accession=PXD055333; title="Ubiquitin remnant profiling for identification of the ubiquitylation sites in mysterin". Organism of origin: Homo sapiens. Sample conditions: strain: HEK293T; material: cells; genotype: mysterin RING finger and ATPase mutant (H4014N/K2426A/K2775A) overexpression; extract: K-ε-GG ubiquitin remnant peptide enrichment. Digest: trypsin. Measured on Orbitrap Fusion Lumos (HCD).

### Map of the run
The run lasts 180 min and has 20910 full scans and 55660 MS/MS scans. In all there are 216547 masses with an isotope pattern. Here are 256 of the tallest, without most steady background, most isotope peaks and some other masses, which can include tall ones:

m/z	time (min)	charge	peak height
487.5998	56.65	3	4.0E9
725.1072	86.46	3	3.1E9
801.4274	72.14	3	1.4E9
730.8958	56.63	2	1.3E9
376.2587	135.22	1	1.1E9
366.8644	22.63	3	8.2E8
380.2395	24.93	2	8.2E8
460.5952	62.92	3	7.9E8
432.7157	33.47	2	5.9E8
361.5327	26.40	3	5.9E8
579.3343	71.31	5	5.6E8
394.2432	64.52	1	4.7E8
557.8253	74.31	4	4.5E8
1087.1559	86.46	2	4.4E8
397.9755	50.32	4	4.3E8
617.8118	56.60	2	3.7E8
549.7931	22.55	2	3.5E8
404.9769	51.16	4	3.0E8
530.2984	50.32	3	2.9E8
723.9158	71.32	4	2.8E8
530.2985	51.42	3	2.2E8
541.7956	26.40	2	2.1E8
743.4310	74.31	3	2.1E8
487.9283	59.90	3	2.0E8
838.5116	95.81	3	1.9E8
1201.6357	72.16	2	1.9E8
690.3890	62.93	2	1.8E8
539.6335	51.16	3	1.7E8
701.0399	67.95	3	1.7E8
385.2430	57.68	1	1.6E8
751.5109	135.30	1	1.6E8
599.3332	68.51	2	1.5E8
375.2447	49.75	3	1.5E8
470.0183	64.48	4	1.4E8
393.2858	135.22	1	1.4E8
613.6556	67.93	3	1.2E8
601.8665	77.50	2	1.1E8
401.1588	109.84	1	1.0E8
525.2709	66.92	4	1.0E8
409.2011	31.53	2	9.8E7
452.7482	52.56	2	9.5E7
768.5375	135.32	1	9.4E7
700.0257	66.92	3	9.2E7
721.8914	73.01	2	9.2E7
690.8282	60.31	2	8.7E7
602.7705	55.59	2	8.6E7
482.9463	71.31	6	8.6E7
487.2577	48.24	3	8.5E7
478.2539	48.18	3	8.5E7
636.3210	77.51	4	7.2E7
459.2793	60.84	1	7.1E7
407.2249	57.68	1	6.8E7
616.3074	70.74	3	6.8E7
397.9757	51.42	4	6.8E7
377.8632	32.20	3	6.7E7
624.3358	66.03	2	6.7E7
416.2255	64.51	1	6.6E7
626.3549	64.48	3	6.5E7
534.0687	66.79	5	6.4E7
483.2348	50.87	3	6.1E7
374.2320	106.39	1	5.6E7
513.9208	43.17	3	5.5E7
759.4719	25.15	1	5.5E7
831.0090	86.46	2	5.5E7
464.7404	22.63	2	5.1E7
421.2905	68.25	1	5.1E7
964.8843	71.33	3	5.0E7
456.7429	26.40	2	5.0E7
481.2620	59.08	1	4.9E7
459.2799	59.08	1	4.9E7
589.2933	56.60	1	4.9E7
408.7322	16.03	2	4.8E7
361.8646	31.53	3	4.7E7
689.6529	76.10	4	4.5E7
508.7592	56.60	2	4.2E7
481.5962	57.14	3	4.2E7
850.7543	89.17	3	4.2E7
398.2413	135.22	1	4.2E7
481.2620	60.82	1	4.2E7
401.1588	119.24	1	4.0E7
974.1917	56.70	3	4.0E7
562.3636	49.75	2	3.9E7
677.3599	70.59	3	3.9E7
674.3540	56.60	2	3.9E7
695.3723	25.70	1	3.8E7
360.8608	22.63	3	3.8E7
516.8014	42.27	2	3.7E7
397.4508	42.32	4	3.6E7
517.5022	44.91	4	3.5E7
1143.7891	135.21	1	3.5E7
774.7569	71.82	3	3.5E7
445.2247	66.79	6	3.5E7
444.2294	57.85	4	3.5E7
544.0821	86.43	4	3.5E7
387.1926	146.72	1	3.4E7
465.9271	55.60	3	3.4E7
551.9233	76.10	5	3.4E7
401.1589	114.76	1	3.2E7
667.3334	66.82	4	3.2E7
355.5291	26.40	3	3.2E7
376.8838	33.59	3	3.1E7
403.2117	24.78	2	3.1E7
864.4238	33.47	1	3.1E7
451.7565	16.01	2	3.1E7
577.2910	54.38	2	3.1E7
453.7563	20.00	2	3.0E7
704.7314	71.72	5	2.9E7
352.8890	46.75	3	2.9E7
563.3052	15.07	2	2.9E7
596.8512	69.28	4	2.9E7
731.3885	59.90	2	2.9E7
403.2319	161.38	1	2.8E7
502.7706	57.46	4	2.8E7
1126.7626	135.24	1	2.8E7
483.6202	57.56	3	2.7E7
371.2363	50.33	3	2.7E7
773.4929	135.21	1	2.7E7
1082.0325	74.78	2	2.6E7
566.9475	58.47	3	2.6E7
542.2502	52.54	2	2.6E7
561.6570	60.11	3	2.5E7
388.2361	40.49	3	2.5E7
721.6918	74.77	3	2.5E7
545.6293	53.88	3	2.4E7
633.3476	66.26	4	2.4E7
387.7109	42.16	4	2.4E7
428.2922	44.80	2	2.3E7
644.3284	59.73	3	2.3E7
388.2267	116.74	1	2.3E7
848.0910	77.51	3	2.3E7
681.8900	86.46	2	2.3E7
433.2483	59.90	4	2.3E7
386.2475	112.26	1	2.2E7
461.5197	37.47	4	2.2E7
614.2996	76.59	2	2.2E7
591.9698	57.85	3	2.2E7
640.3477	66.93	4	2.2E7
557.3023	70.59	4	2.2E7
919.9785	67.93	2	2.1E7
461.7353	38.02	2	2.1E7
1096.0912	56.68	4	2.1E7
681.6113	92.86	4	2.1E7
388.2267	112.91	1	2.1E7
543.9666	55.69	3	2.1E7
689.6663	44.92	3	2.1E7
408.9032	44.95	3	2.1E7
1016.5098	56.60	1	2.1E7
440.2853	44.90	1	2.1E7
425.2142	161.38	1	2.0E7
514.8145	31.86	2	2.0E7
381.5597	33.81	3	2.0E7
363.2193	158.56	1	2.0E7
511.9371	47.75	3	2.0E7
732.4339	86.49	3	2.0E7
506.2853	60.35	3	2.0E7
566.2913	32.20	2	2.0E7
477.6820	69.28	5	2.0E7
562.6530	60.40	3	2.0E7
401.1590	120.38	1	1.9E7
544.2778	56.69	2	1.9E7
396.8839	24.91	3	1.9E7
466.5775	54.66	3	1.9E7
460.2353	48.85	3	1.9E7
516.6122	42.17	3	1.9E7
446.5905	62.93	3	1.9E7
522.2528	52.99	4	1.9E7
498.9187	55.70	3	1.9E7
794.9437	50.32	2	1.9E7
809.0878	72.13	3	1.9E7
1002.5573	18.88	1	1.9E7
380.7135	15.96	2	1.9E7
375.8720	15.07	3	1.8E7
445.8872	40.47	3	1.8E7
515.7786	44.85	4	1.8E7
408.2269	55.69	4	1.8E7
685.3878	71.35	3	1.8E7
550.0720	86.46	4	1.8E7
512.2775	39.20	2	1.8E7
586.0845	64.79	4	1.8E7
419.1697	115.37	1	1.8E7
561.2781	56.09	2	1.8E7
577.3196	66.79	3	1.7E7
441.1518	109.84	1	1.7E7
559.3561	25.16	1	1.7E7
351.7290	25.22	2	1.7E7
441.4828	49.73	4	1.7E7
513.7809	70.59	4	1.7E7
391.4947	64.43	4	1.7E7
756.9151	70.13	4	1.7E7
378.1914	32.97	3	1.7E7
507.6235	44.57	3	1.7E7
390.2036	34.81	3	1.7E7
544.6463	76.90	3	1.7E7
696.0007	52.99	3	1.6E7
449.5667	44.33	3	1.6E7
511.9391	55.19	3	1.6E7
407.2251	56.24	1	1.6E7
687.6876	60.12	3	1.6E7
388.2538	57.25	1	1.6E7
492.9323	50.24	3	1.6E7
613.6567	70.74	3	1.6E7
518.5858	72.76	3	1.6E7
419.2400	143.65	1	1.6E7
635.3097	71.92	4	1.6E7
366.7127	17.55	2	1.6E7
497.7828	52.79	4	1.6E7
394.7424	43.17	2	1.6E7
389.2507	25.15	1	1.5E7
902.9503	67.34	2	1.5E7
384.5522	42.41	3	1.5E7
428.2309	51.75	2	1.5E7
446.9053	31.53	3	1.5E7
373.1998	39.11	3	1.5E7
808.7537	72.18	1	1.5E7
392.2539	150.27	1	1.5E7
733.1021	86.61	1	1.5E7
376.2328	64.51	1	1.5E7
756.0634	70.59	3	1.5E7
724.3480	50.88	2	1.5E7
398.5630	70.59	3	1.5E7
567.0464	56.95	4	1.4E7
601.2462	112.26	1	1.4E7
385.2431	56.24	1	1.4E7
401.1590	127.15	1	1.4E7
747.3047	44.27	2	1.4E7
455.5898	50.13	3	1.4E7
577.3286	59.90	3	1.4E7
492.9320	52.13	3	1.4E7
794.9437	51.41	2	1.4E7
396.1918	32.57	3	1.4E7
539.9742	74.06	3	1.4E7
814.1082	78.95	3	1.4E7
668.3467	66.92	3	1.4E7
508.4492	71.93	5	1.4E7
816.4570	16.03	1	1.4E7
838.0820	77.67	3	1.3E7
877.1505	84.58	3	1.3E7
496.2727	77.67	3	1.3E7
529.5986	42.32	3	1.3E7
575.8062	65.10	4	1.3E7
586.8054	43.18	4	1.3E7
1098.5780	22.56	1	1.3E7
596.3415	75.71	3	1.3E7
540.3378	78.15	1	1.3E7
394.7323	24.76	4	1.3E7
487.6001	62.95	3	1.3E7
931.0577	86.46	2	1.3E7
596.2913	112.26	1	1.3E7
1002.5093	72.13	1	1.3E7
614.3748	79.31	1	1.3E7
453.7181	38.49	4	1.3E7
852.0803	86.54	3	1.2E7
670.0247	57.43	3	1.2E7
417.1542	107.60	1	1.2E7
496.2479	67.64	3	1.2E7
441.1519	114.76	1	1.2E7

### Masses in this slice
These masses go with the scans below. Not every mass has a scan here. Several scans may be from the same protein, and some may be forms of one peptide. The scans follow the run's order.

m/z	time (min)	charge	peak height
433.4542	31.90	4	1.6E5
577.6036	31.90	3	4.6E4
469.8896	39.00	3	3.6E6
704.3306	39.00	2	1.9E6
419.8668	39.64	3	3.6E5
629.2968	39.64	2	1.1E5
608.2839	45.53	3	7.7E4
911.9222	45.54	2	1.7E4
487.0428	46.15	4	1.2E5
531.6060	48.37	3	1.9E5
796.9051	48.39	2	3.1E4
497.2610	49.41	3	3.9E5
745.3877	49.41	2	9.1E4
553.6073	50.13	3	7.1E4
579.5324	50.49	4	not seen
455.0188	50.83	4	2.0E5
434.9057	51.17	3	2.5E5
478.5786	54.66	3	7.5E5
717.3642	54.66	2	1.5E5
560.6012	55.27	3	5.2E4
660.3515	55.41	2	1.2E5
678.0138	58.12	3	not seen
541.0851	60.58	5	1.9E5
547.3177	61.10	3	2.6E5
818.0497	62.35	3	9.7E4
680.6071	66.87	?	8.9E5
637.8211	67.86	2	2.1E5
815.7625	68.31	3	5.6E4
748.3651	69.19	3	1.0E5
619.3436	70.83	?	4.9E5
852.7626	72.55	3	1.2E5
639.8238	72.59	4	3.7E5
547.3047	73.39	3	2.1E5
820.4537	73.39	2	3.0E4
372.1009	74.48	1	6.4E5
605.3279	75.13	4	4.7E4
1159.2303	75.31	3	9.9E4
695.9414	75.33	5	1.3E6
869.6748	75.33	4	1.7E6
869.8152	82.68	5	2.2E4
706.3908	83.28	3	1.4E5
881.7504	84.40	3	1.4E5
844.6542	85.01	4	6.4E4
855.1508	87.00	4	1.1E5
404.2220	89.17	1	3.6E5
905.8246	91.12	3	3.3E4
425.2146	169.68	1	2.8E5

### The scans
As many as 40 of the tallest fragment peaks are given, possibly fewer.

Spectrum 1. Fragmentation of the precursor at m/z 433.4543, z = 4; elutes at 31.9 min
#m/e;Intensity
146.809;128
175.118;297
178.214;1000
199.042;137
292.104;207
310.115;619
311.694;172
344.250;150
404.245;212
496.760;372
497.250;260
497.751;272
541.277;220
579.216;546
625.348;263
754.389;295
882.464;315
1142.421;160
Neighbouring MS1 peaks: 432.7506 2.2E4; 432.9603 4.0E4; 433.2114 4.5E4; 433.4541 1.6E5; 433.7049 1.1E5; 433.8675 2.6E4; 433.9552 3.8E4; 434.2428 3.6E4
Fragment assignments:
175.118 → y1+
625.348 → y4+
754.389 → y5+
882.464 → y6+
541.277 → y8++
310.115 → b3+
579.216 → b6+
496.760 → y7-H2O++
497.250 → y7-NH3++
292.104 → b3-H2O+
497.751 → y7-NH3++ isotope
Proposed sequence: HGDPGDAAQQEAK[+114.0429]HR
Assignment confidence: 0.99

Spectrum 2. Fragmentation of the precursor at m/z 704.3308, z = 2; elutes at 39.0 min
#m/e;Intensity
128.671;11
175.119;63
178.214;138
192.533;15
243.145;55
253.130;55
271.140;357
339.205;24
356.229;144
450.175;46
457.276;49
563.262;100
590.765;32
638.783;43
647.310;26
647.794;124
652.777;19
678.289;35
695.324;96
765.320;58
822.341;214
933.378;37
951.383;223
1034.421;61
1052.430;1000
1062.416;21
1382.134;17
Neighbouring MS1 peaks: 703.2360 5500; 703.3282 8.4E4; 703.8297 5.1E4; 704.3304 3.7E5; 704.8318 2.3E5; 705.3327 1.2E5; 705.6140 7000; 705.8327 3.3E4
Fragment assignments:
175.119 → y1+
450.175 → y3+
563.262 → y4+
678.289 → y5+
765.320 → y6+
822.341 → y7+
951.383 → y8+
1052.430 → y9+
647.794 → y10++
356.229 → b2+
457.276 → b3+
933.378 → y8-H2O+
1034.421 → y9-H2O+
638.783 → y10-H2O++
339.205 → b2-NH3+
695.324 → prec-H2O++
Proposed sequence: LK[+114.0429]TEGSDLC[+57.0215]DR
Assignment confidence: 0.99

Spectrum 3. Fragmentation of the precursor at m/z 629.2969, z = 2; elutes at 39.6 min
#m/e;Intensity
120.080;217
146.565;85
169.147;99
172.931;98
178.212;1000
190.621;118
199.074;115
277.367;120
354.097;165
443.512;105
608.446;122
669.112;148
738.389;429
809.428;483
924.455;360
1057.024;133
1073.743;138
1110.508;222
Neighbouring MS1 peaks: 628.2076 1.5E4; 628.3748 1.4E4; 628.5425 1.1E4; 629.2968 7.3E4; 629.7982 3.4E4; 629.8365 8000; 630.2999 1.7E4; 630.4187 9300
Fragment assignments:
738.389 → y5+
809.428 → y6+
924.455 → y7+
1110.508 → y9+
120.080 → Imm-F
Proposed sequence: FGEDAGYTK[+114.0429]R
Assignment confidence: 0.90

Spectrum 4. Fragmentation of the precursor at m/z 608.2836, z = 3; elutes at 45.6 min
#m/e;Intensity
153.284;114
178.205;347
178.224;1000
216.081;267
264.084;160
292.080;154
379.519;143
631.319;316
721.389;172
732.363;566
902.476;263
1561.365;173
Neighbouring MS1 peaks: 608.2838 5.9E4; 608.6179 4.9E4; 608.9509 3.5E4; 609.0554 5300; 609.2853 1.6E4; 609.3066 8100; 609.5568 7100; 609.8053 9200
Fragment assignments:
631.319 → y6+
732.363 → y7+
902.476 → y9+
292.080 → b2+
264.084 → a2+
Proposed sequence: C[+57.0215]MVC[+57.0215]QK[+114.0429]GLTGQAEAR
Assignment confidence: 0.90

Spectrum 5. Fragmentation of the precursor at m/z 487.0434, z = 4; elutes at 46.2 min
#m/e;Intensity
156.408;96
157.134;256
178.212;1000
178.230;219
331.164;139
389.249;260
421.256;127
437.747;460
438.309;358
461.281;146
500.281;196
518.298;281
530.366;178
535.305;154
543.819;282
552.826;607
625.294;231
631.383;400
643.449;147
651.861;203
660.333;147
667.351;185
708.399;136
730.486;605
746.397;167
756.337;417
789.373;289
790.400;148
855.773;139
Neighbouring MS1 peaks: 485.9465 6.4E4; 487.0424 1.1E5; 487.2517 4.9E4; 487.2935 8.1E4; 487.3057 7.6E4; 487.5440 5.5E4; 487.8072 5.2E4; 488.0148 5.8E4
Fragment assignments:
389.249 → y2+
518.298 → y3+
631.383 → y4+
421.256 → y6++
438.309 → b4+
552.826 → b10++
500.281 → y3-H2O+
543.819 → b10-H2O++
Proposed sequence: KPIVPQKEPSPLLEK[+114.0429]K
Assignment confidence: 0.80
Other contenders: KPIVPQKEPSPLLEKK[+114.0429] (confidence 0.10)
Likely co-fragmented peptide: SGVSLAALKK, charge 2, m/z 487.31; its peaks: b4+ 331.164, y5+ 530.366, y6+ 643.449, y7+ 730.486

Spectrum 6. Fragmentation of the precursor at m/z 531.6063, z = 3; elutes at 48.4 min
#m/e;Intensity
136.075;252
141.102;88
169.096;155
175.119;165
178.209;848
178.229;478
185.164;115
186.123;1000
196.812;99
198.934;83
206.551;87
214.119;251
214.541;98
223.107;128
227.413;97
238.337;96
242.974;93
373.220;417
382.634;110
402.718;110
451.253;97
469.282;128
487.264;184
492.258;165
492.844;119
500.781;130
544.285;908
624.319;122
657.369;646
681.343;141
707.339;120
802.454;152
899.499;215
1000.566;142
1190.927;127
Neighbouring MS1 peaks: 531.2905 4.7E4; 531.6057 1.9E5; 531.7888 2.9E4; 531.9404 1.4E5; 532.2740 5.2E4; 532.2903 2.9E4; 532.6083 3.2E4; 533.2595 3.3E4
Fragment assignments:
175.119 → y1+
373.220 → y3+
487.264 → y4+
544.285 → y5+
657.369 → y6+
899.499 → y7+
500.781 → y8++
214.119 → b2+
681.343 → y11-H2O++
186.123 → a2+
136.075 → Imm-Y
Proposed sequence: NVESYTK[+114.0429]LGNPTR
Assignment confidence: 0.99

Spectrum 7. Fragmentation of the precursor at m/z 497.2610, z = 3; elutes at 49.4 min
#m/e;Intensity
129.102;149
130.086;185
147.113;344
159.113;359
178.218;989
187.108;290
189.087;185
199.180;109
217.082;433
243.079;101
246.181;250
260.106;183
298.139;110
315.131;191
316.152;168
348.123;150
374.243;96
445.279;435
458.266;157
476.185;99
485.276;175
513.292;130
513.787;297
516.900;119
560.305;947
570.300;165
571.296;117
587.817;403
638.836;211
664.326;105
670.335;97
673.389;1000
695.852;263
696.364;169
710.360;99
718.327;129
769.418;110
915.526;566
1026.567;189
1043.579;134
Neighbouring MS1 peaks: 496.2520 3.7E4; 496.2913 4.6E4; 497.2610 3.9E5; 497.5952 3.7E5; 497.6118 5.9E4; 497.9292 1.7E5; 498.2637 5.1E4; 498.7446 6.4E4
Fragment assignments:
147.113 → y1+
246.181 → y2+
374.243 → y3+
445.279 → y4+
560.305 → y5+
673.389 → y6+
915.526 → y7+
458.266 → y7++
1043.579 → y8+
587.817 → y9++
695.852 → y11++
187.108 → b2+
316.152 → b3+
129.102 → y1-H2O+
130.086 → y1-NH3+
1026.567 → y8-NH3+
513.292 → y8-H2O++
513.787 → y8-NH3++
298.139 → b3-H2O+
159.113 → a2+
189.087 → int SE-CO
217.082 → int SE
260.106 → int MQ
315.131 → int DAQ
348.123 → int SEM
Proposed sequence: VSEMQK[+114.0429]LDAQVK
Assignment confidence: 0.99

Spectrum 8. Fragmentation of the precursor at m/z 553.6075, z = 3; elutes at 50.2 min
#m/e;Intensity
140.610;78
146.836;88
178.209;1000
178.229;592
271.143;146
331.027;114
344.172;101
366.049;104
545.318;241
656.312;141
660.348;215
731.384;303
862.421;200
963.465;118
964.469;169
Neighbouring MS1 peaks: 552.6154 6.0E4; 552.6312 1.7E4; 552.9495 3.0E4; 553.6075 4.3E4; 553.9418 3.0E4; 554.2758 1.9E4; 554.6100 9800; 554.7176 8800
Fragment assignments:
545.318 → y4+
660.348 → y5+
731.384 → y6+
862.421 → y7+
963.465 → y8+
344.172 → y2-NH3+
656.312 → y12-H2O++
Proposed sequence: SK[+114.0429]GAHTTMADALWR
Assignment confidence: 0.90

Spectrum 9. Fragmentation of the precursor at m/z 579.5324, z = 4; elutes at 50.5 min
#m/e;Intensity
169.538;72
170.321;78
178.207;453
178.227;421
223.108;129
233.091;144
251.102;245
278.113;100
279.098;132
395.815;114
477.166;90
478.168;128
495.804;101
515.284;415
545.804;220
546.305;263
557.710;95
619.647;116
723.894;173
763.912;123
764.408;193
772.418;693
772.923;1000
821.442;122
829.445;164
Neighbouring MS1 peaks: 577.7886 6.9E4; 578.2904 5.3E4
Fragment assignments:
545.804 → y9++
723.894 → y11++
772.418 → y12++
515.284 → y12+++
829.445 → y13++
763.912 → y12-NH3++
477.166 → b4-H2O+
546.305 → y9++ isotope
764.408 → y12-NH3++ isotope
772.923 → y12++ isotope
Proposed sequence: ESYDYNPNK[+114.0429]TNRPFISQK
Assignment confidence: 0.60

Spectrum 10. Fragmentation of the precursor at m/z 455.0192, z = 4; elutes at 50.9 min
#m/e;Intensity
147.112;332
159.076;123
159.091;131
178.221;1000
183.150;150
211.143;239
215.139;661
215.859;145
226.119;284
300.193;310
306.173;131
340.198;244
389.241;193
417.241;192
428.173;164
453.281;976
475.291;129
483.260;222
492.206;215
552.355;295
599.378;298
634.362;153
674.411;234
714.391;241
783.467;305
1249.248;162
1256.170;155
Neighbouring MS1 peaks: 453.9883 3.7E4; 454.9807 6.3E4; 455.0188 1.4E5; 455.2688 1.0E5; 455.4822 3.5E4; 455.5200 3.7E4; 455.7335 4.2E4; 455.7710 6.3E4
Fragment assignments:
147.112 → y1+
389.241 → y3+
599.378 → y5+
300.193 → y5++
783.467 → y7+
340.198 → b2+
453.281 → b3+
552.355 → b4+
483.260 → int PQKE
Proposed sequence: K[+114.0429]PIVPQKEPSPLLEK
Assignment confidence: 0.99

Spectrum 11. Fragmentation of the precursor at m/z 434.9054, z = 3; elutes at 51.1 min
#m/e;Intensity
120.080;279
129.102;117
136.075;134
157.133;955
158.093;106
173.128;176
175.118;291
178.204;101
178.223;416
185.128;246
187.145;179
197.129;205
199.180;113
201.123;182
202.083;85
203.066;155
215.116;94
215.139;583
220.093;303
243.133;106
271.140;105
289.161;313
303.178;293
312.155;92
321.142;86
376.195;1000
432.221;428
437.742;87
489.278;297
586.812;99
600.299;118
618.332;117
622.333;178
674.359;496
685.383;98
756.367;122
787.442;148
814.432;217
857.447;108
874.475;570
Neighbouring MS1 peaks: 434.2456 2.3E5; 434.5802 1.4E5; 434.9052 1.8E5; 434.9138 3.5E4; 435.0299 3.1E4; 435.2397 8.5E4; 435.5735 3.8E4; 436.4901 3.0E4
Fragment assignments:
175.118 → y1+
289.161 → y3+
376.195 → y4+
489.278 → y5+
618.332 → y6+
685.383 → b5+
814.432 → b6+
158.093 → y1-NH3+
215.116 → y2-NH3+
600.299 → y6-H2O+
202.083 → int SGG
Proposed sequence: LK[+114.0429]LSEELSGGR
Assignment confidence: 0.99

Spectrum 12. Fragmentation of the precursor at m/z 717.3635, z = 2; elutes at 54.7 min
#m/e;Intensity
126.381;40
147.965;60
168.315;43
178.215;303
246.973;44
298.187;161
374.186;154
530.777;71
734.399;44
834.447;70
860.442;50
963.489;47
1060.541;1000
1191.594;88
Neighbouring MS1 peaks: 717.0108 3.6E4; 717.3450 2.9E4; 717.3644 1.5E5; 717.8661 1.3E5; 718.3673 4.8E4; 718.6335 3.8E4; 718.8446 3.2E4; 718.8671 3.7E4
Fragment assignments:
834.447 → y7+
963.489 → y8+
1060.541 → y9+
530.777 → y9++
1191.594 → y10+
374.186 → b2+
Proposed sequence: K[+114.0429]MPETFSNLPR
Assignment confidence: 0.90

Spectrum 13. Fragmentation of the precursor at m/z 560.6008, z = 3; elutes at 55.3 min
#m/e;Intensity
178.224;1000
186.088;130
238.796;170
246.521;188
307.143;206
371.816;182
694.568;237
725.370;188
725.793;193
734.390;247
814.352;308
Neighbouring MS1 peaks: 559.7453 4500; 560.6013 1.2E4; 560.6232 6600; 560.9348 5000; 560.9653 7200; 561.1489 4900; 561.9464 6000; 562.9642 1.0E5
Fragment assignments:
307.143 → y2+
814.352 → y7+
Proposed sequence: EK[+114.0429]LMHLFTSGDC[+57.0215]K
Assignment confidence: 0.60

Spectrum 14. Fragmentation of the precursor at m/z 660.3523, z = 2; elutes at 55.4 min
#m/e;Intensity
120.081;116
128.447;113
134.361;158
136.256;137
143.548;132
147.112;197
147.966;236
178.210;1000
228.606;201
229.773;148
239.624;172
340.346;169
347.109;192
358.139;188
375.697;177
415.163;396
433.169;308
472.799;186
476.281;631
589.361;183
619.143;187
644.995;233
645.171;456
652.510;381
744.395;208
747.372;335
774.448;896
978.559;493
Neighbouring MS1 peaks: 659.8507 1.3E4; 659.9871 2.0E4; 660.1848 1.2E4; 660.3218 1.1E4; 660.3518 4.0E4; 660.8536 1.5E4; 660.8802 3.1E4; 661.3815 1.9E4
Fragment assignments:
147.112 → y1+
476.281 → y3+
589.361 → y4+
774.448 → y6+
433.169 → b4+
358.139 → b3-H2O+
415.163 → b4-H2O+
Proposed sequence: [-17.0265]-QYTGINAISK[+114.0429]K
Assignment confidence: 0.85

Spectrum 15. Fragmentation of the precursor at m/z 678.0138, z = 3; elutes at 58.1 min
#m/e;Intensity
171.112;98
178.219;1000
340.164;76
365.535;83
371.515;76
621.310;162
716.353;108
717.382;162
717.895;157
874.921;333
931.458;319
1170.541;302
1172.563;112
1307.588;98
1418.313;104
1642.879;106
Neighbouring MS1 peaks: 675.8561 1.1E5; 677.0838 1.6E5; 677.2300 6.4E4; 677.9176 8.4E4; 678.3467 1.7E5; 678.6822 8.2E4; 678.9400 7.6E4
Fragment assignments:
1170.541 → y10+
1307.588 → y11+
874.921 → y14++
931.458 → y15++
621.310 → y15+++
171.112 → b2+
Proposed sequence: AVIK[+114.0429]AQHPDYSFGELSR
Assignment confidence: 0.90

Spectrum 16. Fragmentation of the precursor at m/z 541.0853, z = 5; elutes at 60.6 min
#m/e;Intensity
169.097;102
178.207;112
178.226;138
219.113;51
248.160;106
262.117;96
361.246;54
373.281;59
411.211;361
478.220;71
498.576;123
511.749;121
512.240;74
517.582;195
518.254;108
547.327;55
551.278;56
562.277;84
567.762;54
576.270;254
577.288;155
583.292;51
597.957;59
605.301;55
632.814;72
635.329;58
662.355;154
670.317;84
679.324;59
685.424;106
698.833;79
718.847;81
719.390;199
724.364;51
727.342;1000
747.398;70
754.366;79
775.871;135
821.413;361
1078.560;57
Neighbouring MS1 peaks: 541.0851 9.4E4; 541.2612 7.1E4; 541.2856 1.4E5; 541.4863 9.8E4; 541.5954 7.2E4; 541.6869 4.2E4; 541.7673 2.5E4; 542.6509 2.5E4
Fragment assignments:
373.281 → y3+
685.424 → y6+
719.390 → y11++
511.749 → b9++
576.270 → b10++
632.814 → b11++
662.355 → y10-NH3++
567.762 → b10-NH3++
Proposed sequence: KQALAEHEDELPEHFK[+114.0429]PSQLIK
Assignment confidence: 0.80
Other contenders: KQALAEHEDELPEHFKPSQLIK[+114.0429] (confidence 0.05)

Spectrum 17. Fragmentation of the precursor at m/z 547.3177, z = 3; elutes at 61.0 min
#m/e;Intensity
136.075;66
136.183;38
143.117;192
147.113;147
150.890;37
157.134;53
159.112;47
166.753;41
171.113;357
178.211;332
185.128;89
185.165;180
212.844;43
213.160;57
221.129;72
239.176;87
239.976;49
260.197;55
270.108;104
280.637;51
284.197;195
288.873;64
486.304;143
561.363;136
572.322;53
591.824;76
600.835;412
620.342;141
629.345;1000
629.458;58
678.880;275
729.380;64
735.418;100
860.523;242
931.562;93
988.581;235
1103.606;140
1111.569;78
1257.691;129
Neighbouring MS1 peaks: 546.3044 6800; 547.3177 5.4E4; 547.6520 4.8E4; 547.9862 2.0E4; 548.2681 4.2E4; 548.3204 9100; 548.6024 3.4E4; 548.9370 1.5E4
Fragment assignments: none made
Proposed sequence: unassigned

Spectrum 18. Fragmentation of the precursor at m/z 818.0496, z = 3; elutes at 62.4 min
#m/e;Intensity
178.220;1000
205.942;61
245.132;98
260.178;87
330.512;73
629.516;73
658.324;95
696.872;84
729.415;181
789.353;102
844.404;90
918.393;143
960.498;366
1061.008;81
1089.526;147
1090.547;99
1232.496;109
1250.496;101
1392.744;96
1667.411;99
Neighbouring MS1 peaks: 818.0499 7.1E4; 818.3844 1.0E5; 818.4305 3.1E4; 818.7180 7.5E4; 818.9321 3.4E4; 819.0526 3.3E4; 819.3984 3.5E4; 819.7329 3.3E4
Fragment assignments:
960.498 → y9+
1089.526 → y10+
658.324 → b6+
789.353 → b7+
918.393 → b8+
1250.496 → b11+
1232.496 → b11-H2O+
Proposed sequence: SGK[+114.0429]DGVMEMNSIEPAKETTTNV
Assignment confidence: 0.90

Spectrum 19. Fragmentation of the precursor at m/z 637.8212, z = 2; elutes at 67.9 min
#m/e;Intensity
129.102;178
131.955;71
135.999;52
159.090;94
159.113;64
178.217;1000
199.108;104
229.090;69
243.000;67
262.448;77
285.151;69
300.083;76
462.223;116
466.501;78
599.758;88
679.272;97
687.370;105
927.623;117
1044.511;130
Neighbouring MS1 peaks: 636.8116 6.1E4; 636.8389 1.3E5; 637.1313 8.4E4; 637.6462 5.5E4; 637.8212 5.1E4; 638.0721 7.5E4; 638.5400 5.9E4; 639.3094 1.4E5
Fragment assignments:
462.223 → y4+
Proposed sequence: KHNYRNESAR
Assignment confidence: 0.60

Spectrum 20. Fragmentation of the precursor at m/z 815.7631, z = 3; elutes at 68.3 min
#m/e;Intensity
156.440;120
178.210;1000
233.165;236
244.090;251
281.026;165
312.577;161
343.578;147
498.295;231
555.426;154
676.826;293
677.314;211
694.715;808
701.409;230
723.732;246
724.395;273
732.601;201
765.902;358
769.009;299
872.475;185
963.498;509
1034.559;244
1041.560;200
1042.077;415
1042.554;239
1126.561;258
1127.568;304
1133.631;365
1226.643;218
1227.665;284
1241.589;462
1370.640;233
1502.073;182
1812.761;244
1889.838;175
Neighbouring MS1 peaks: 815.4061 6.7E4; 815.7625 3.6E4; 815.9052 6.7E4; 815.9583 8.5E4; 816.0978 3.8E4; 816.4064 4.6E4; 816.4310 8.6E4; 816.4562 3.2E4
Fragment assignments: none made
Proposed sequence: no reliable match

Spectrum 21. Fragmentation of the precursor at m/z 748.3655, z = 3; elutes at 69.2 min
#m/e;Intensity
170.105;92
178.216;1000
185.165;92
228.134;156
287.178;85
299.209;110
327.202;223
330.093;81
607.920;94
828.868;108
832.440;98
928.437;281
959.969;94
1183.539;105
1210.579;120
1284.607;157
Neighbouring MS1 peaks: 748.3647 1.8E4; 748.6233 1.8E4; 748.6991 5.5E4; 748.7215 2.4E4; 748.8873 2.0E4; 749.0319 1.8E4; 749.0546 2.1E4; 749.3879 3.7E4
Fragment assignments:
1183.539 → y9+
828.868 → y14++
228.134 → b3+
327.202 → b4+
299.209 → a4+
Proposed sequence: GGLVLFSANSNSSC[+57.0215]MELSK[+114.0429]K
Assignment confidence: 0.55
Other contenders: GGLVLFSANSNSSC[+57.0215]MELSKK[+114.0429] (confidence 0.05)

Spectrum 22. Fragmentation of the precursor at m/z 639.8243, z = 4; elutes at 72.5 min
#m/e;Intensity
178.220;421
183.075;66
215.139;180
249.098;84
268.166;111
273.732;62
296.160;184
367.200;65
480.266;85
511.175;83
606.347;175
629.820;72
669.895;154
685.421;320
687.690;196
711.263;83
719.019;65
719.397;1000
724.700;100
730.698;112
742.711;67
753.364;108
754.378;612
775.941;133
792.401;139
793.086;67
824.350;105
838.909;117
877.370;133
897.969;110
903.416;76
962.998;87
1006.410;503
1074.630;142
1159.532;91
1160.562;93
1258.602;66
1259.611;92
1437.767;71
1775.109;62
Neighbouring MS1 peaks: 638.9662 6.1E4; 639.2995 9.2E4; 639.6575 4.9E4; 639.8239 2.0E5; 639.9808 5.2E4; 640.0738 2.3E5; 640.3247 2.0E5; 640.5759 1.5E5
Fragment assignments:
685.421 → y6+
1074.630 → y8+
606.347 → y9++
1437.767 → y11+
719.397 → y11++
775.941 → y12++
897.969 → y14++
687.690 → y16+++
730.698 → y17+++
754.378 → y18+++
183.075 → b2+
296.160 → b3+
367.200 → b4+
877.370 → b8+
1006.410 → b9+
268.166 → a3+
511.175 → int EHED
753.364 → int PEHFK[+114.0429]
Proposed sequence: [-17.0265]-QALAEHEDELPEHFK[+114.0429]PSQLIK
Assignment confidence: 0.99

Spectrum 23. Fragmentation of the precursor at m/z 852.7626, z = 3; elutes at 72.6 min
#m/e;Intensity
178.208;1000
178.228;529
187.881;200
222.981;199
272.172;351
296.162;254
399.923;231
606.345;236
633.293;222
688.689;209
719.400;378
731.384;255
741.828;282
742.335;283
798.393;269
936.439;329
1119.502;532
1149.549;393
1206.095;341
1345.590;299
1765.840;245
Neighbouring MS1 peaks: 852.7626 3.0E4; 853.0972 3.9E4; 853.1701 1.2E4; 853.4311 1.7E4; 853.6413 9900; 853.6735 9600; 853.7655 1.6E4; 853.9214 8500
Fragment assignments:
606.345 → y9++
719.400 → y11++
296.162 → b3+
633.293 → b6+
1119.502 → b10+
1345.590 → b12+
741.828 → b13++
936.439 → b15++
742.335 → b13++ isotope
Proposed sequence: [-17.0265]-QALAEHEDELPEHFK[+114.0429]PSQLIK
Assignment confidence: 0.50
Other contenders: [-17.0265]-QALAEHEDELPEHFKPSQLIK[+114.0429] (confidence 0.40)

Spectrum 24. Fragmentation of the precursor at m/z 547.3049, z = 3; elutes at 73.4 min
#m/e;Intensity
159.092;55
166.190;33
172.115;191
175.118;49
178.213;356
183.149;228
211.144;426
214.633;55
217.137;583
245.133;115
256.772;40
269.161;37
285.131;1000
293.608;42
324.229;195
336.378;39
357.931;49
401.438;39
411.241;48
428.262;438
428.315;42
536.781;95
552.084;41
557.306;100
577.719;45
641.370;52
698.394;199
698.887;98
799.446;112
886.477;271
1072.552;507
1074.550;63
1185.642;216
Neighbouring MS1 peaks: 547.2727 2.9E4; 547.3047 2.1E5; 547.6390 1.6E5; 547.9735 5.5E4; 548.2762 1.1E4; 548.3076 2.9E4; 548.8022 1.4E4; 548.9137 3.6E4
Fragment assignments:
175.118 → y1+
428.262 → y4+
214.633 → y4++
557.306 → y5+
799.446 → y6+
886.477 → y7+
1072.552 → y8+
536.781 → y8++
1185.642 → y9+
698.394 → y11++
245.133 → b2+
217.137 → a2+
183.149 → int LP-CO
211.144 → int LP
324.229 → int LPL
159.092 → Imm-W
Proposed sequence: MLPLIWSK[+114.0429]EPGVR
Assignment confidence: 0.99

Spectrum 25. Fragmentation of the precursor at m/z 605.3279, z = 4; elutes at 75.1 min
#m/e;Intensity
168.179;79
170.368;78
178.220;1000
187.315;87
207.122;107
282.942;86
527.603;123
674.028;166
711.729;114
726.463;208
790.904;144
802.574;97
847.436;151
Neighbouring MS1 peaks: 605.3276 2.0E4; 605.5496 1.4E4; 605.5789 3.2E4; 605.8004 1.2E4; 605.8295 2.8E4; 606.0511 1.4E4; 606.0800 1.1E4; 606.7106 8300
Fragment assignments:
726.463 → y5+
790.904 → y12++
527.603 → y12+++
847.436 → y13++
674.028 → y16+++
711.729 → y17+++
Proposed sequence: DGIIVNIIHNTSDYHPK[+114.0429]VLR
Assignment confidence: 0.90

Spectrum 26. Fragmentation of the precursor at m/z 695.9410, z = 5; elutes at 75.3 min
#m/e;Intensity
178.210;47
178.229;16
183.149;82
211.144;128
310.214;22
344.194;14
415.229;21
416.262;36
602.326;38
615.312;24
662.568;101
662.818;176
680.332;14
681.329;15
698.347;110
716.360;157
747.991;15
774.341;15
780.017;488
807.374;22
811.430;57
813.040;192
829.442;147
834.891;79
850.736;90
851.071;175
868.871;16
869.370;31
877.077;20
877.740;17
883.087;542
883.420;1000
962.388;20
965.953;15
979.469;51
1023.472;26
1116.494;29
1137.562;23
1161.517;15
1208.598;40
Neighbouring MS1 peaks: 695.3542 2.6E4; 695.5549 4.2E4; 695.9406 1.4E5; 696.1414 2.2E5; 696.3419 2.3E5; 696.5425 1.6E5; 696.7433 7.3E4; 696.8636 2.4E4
Fragment assignments:
416.262 → y3+
602.326 → y5+
834.891 → y14++
780.017 → y20+++
813.040 → y21+++
850.736 → y22+++
883.087 → y23+++
344.194 → b2+
415.229 → b3+
615.312 → b5+
716.360 → b6+
829.442 → b7+
698.347 → b6-H2O+
811.430 → b7-H2O+
183.149 → int IP-CO
211.144 → int IP
310.214 → int PLV
851.071 → y22+++ isotope
883.420 → y23+++ isotope
Proposed sequence: TK[+114.0429]AEATIPLVPGRDEDFVGRDDFDDADQLR
Assignment confidence: 0.90

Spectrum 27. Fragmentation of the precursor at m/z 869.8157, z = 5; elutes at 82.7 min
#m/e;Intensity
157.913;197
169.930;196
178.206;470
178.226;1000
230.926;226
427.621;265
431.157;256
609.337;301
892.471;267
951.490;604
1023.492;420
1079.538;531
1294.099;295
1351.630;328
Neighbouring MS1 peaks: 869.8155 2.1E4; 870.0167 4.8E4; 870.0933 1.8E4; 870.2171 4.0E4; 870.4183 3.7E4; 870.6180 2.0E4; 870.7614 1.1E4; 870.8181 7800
Fragment assignments:
609.337 → y5+
951.490 → y9+
1079.538 → y10+
1294.099 → b23++
Proposed sequence: GTHSK[+114.0429]LETMQTAESESAMESHSLLNPNLQQGEGVLSSFR
Assignment confidence: 0.60

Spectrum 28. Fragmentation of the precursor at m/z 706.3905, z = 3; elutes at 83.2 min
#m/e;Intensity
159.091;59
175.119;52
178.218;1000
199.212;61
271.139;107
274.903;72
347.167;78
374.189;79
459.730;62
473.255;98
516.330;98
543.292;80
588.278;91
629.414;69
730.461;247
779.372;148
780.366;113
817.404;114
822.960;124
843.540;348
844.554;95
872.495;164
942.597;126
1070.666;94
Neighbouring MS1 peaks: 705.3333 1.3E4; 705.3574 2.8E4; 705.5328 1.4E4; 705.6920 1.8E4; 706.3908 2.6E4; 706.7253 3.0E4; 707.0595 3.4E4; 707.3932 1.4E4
Fragment assignments:
175.119 → y1+
516.330 → y4+
629.414 → y5+
730.461 → y6+
843.540 → y7+
942.597 → y8+
1070.666 → y9+
822.960 → y14++
872.495 → y15++
374.189 → b2+
473.255 → b3+
817.404 → b6+
459.730 → b7++
588.278 → b9++
Proposed sequence: MK[+114.0429]VAC[+57.0215]ITEQVLTLVNKR
Assignment confidence: 0.99

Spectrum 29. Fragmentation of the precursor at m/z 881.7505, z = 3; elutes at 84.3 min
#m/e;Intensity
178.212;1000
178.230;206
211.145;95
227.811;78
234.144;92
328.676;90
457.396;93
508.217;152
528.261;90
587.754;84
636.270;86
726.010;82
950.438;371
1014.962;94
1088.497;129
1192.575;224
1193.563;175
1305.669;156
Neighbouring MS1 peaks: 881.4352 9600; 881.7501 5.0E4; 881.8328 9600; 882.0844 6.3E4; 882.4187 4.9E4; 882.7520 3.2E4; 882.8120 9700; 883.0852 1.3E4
Fragment assignments:
234.144 → y2+
508.217 → y4+
636.270 → y5+
950.438 → y8+
1192.575 → y9+
1305.669 → y10+
Proposed sequence: DSGPLFNTDYDILK[+114.0429]SNLQNC[+57.0215]SK
Assignment confidence: 0.90

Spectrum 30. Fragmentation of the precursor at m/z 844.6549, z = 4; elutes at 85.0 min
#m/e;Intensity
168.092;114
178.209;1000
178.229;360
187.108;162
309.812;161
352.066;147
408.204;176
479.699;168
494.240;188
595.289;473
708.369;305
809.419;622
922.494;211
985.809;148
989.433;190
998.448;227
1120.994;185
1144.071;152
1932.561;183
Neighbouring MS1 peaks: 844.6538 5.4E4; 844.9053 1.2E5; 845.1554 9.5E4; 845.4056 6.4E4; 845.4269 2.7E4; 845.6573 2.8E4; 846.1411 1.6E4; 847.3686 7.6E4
Fragment assignments:
494.240 → y4+
595.289 → y5+
708.369 → y6+
809.419 → y7+
922.494 → y8+
187.108 → a2+
Proposed sequence: DVPAYSQDTFK[+114.0429]VHYENNSPFLTITSMTR
Assignment confidence: 0.60

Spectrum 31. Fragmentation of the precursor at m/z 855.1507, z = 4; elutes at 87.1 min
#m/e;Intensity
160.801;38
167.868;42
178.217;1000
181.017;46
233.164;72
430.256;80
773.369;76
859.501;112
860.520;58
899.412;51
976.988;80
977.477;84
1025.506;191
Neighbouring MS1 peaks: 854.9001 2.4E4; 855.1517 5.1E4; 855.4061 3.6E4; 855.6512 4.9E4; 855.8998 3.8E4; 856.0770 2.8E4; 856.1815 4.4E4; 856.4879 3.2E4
Fragment assignments:
859.501 → y6+
430.256 → y6++
976.988 → y16++
1025.506 → y17++
Proposed sequence: GFMMEPDWPLYPPPSHAC[+57.0215]EDSLPPYK[+114.0429]LK at M+1
Assignment confidence: 0.55
Other contenders: GFMMEPDWPLYPPPSHAC[+57.0215]EDSLPPYKLK[+114.0429] at M+1 (confidence 0.05)

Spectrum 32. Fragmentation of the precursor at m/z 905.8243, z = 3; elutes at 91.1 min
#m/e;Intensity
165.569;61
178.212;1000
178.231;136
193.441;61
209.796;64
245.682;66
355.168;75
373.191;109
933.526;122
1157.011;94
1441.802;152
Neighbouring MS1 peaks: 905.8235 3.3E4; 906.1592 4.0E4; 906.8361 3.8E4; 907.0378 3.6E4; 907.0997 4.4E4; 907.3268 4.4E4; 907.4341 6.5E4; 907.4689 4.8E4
Fragment assignments:
933.526 → y7+
1441.802 → y12+
373.191 → b3+
Proposed sequence: VLC[+57.0215]PIIQTADYPINLAAIK[+114.0429]MQTK
Assignment confidence: 0.55

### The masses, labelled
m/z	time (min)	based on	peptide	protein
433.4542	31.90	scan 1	HGDPGDAAQQEAK[+114.0429]HR	PDCD5
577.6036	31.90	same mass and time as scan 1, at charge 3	HGDPGDAAQQEAK[+114.0429]HR	PDCD5
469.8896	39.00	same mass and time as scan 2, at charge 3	LK[+114.0429]TEGSDLC[+57.0215]DR	RPN1
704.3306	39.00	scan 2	LK[+114.0429]TEGSDLC[+57.0215]DR	RPN1
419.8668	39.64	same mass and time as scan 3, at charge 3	FGEDAGYTK[+114.0429]R	YOD1
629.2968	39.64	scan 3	FGEDAGYTK[+114.0429]R	YOD1
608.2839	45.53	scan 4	C[+57.0215]MVC[+57.0215]QK[+114.0429]GLTGQAEAR	YOD1
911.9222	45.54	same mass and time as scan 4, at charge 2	C[+57.0215]MVC[+57.0215]QK[+114.0429]GLTGQAEAR	YOD1
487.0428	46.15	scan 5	KPIVPQKEPSPLLEK[+114.0429]K (site uncertain)	PBRM1
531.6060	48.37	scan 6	NVESYTK[+114.0429]LGNPTR	RPN1
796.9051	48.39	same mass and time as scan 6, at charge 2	NVESYTK[+114.0429]LGNPTR	RPN1
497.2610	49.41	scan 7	VSEMQK[+114.0429]LDAQVK	RPN1
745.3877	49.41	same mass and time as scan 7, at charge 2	VSEMQK[+114.0429]LDAQVK	RPN1
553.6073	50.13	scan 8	SK[+114.0429]GAHTTMADALWR	PBRM1
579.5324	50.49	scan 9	ESYDYNPNK[+114.0429]TNRPFISQK (uncertain)	EED, if the peptide is right
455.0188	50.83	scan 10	K[+114.0429]PIVPQKEPSPLLEK	PBRM1
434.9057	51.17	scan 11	LK[+114.0429]LSEELSGGR	ACTR3
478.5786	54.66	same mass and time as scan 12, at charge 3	K[+114.0429]MPETFSNLPR	NDFIP1
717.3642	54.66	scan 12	K[+114.0429]MPETFSNLPR	NDFIP1
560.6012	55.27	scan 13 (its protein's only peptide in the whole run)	EK[+114.0429]LMHLFTSGDC[+57.0215]K (uncertain)	GEMIN6, if the peptide is right (rests on one peptide)
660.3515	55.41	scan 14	[-17.0265]-QYTGINAISK[+114.0429]K	ACTR3
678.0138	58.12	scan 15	AVIK[+114.0429]AQHPDYSFGELSR	PBRM1
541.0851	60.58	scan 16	KQALAEHEDELPEHFK[+114.0429]PSQLIK (site uncertain)	PHF2
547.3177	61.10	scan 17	unknown	-
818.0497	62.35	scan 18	SGK[+114.0429]DGVMEMNSIEPAKETTTNV	SLC2A3
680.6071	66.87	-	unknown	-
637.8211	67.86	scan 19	KHNYRNESAR (uncertain)	U2SURP, if the peptide is right
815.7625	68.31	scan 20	unknown	-
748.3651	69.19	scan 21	GGLVLFSANSNSSC[+57.0215]MELSK[+114.0429]K (uncertain)	PRPSAP2, if the peptide is right
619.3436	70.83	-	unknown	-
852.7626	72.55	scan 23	[-17.0265]-QALAEHEDELPEHFK[+114.0429]PSQLIK (site uncertain)	PHF2
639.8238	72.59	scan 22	[-17.0265]-QALAEHEDELPEHFK[+114.0429]PSQLIK	PHF2
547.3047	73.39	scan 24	MLPLIWSK[+114.0429]EPGVR	NCAPD2
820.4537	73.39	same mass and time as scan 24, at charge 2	MLPLIWSK[+114.0429]EPGVR	NCAPD2
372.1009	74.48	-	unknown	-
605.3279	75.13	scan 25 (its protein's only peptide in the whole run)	DGIIVNIIHNTSDYHPK[+114.0429]VLR	TBC1D31 (rests on one peptide)
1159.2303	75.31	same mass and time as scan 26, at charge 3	TK[+114.0429]AEATIPLVPGRDEDFVGRDDFDDADQLR	NDFIP1
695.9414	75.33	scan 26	TK[+114.0429]AEATIPLVPGRDEDFVGRDDFDDADQLR	NDFIP1
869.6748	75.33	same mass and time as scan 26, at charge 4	TK[+114.0429]AEATIPLVPGRDEDFVGRDDFDDADQLR	NDFIP1
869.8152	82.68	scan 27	GTHSK[+114.0429]LETMQTAESESAMESHSLLNPNLQQGEGVLSSFR (uncertain)	ANKRD46, if the peptide is right
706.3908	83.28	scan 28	MK[+114.0429]VAC[+57.0215]ITEQVLTLVNKR	RPN1
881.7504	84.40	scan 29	DSGPLFNTDYDILK[+114.0429]SNLQNC[+57.0215]SK	POLD3
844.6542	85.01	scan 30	DVPAYSQDTFK[+114.0429]VHYENNSPFLTITSMTR (uncertain)	RPN1, if the peptide is right
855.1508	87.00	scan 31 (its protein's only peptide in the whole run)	GFMMEPDWPLYPPPSHAC[+57.0215]EDSLPPYK[+114.0429]LK at M+1 (uncertain)	TMEM59L, if the peptide is right (rests on one peptide)
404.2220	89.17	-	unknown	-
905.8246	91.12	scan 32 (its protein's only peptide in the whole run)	VLC[+57.0215]PIIQTADYPINLAAIK[+114.0429]MQTK (uncertain)	CLASP1 (or a close relative), if the peptide is right (rests on one peptide)
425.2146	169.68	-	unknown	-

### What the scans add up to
- Scans 2, 6, 7 and 28: 4 peptides of Dolichyl-diphosphooligosaccharide--protein glycosyltransferase subunit 1 (RPN1, P04843). These scans cover residues 181-193, 473-489 and 537-559 of its 607 residues. Scan 30 may belong here too.
- Scans 3 and 4: 2 peptides of Ubiquitin thioesterase OTU1 (YOD1, Q5VVQ6). These scans cover residues 249-258 and 320-334 of its 348 residues.
- Scans 5, 8, 10 and 15: 4 peptides of Protein polybromo-1 (PBRM1, Q86U86). These scans cover residues 1293-1308, 1395-1411 and 1655-1668 of its 1689 residues.
- Scans 11 and 14: 2 peptides of Actin-related protein 3 (ACTR3, P61158). These scans cover residues 255-265 and 347-357 of its 418 residues.
- Scans 12 and 26: 2 peptides of NEDD4 family-interacting protein 1 (NDFIP1, Q9BT67). These scans cover residues 82-111 and 204-214 of its 221 residues.
- Scans 16, 22 and 23: 2 peptides of Lysine-specific demethylase PHF2 (PHF2, O75151). These scans cover residues 412-433 of its 1096 residues.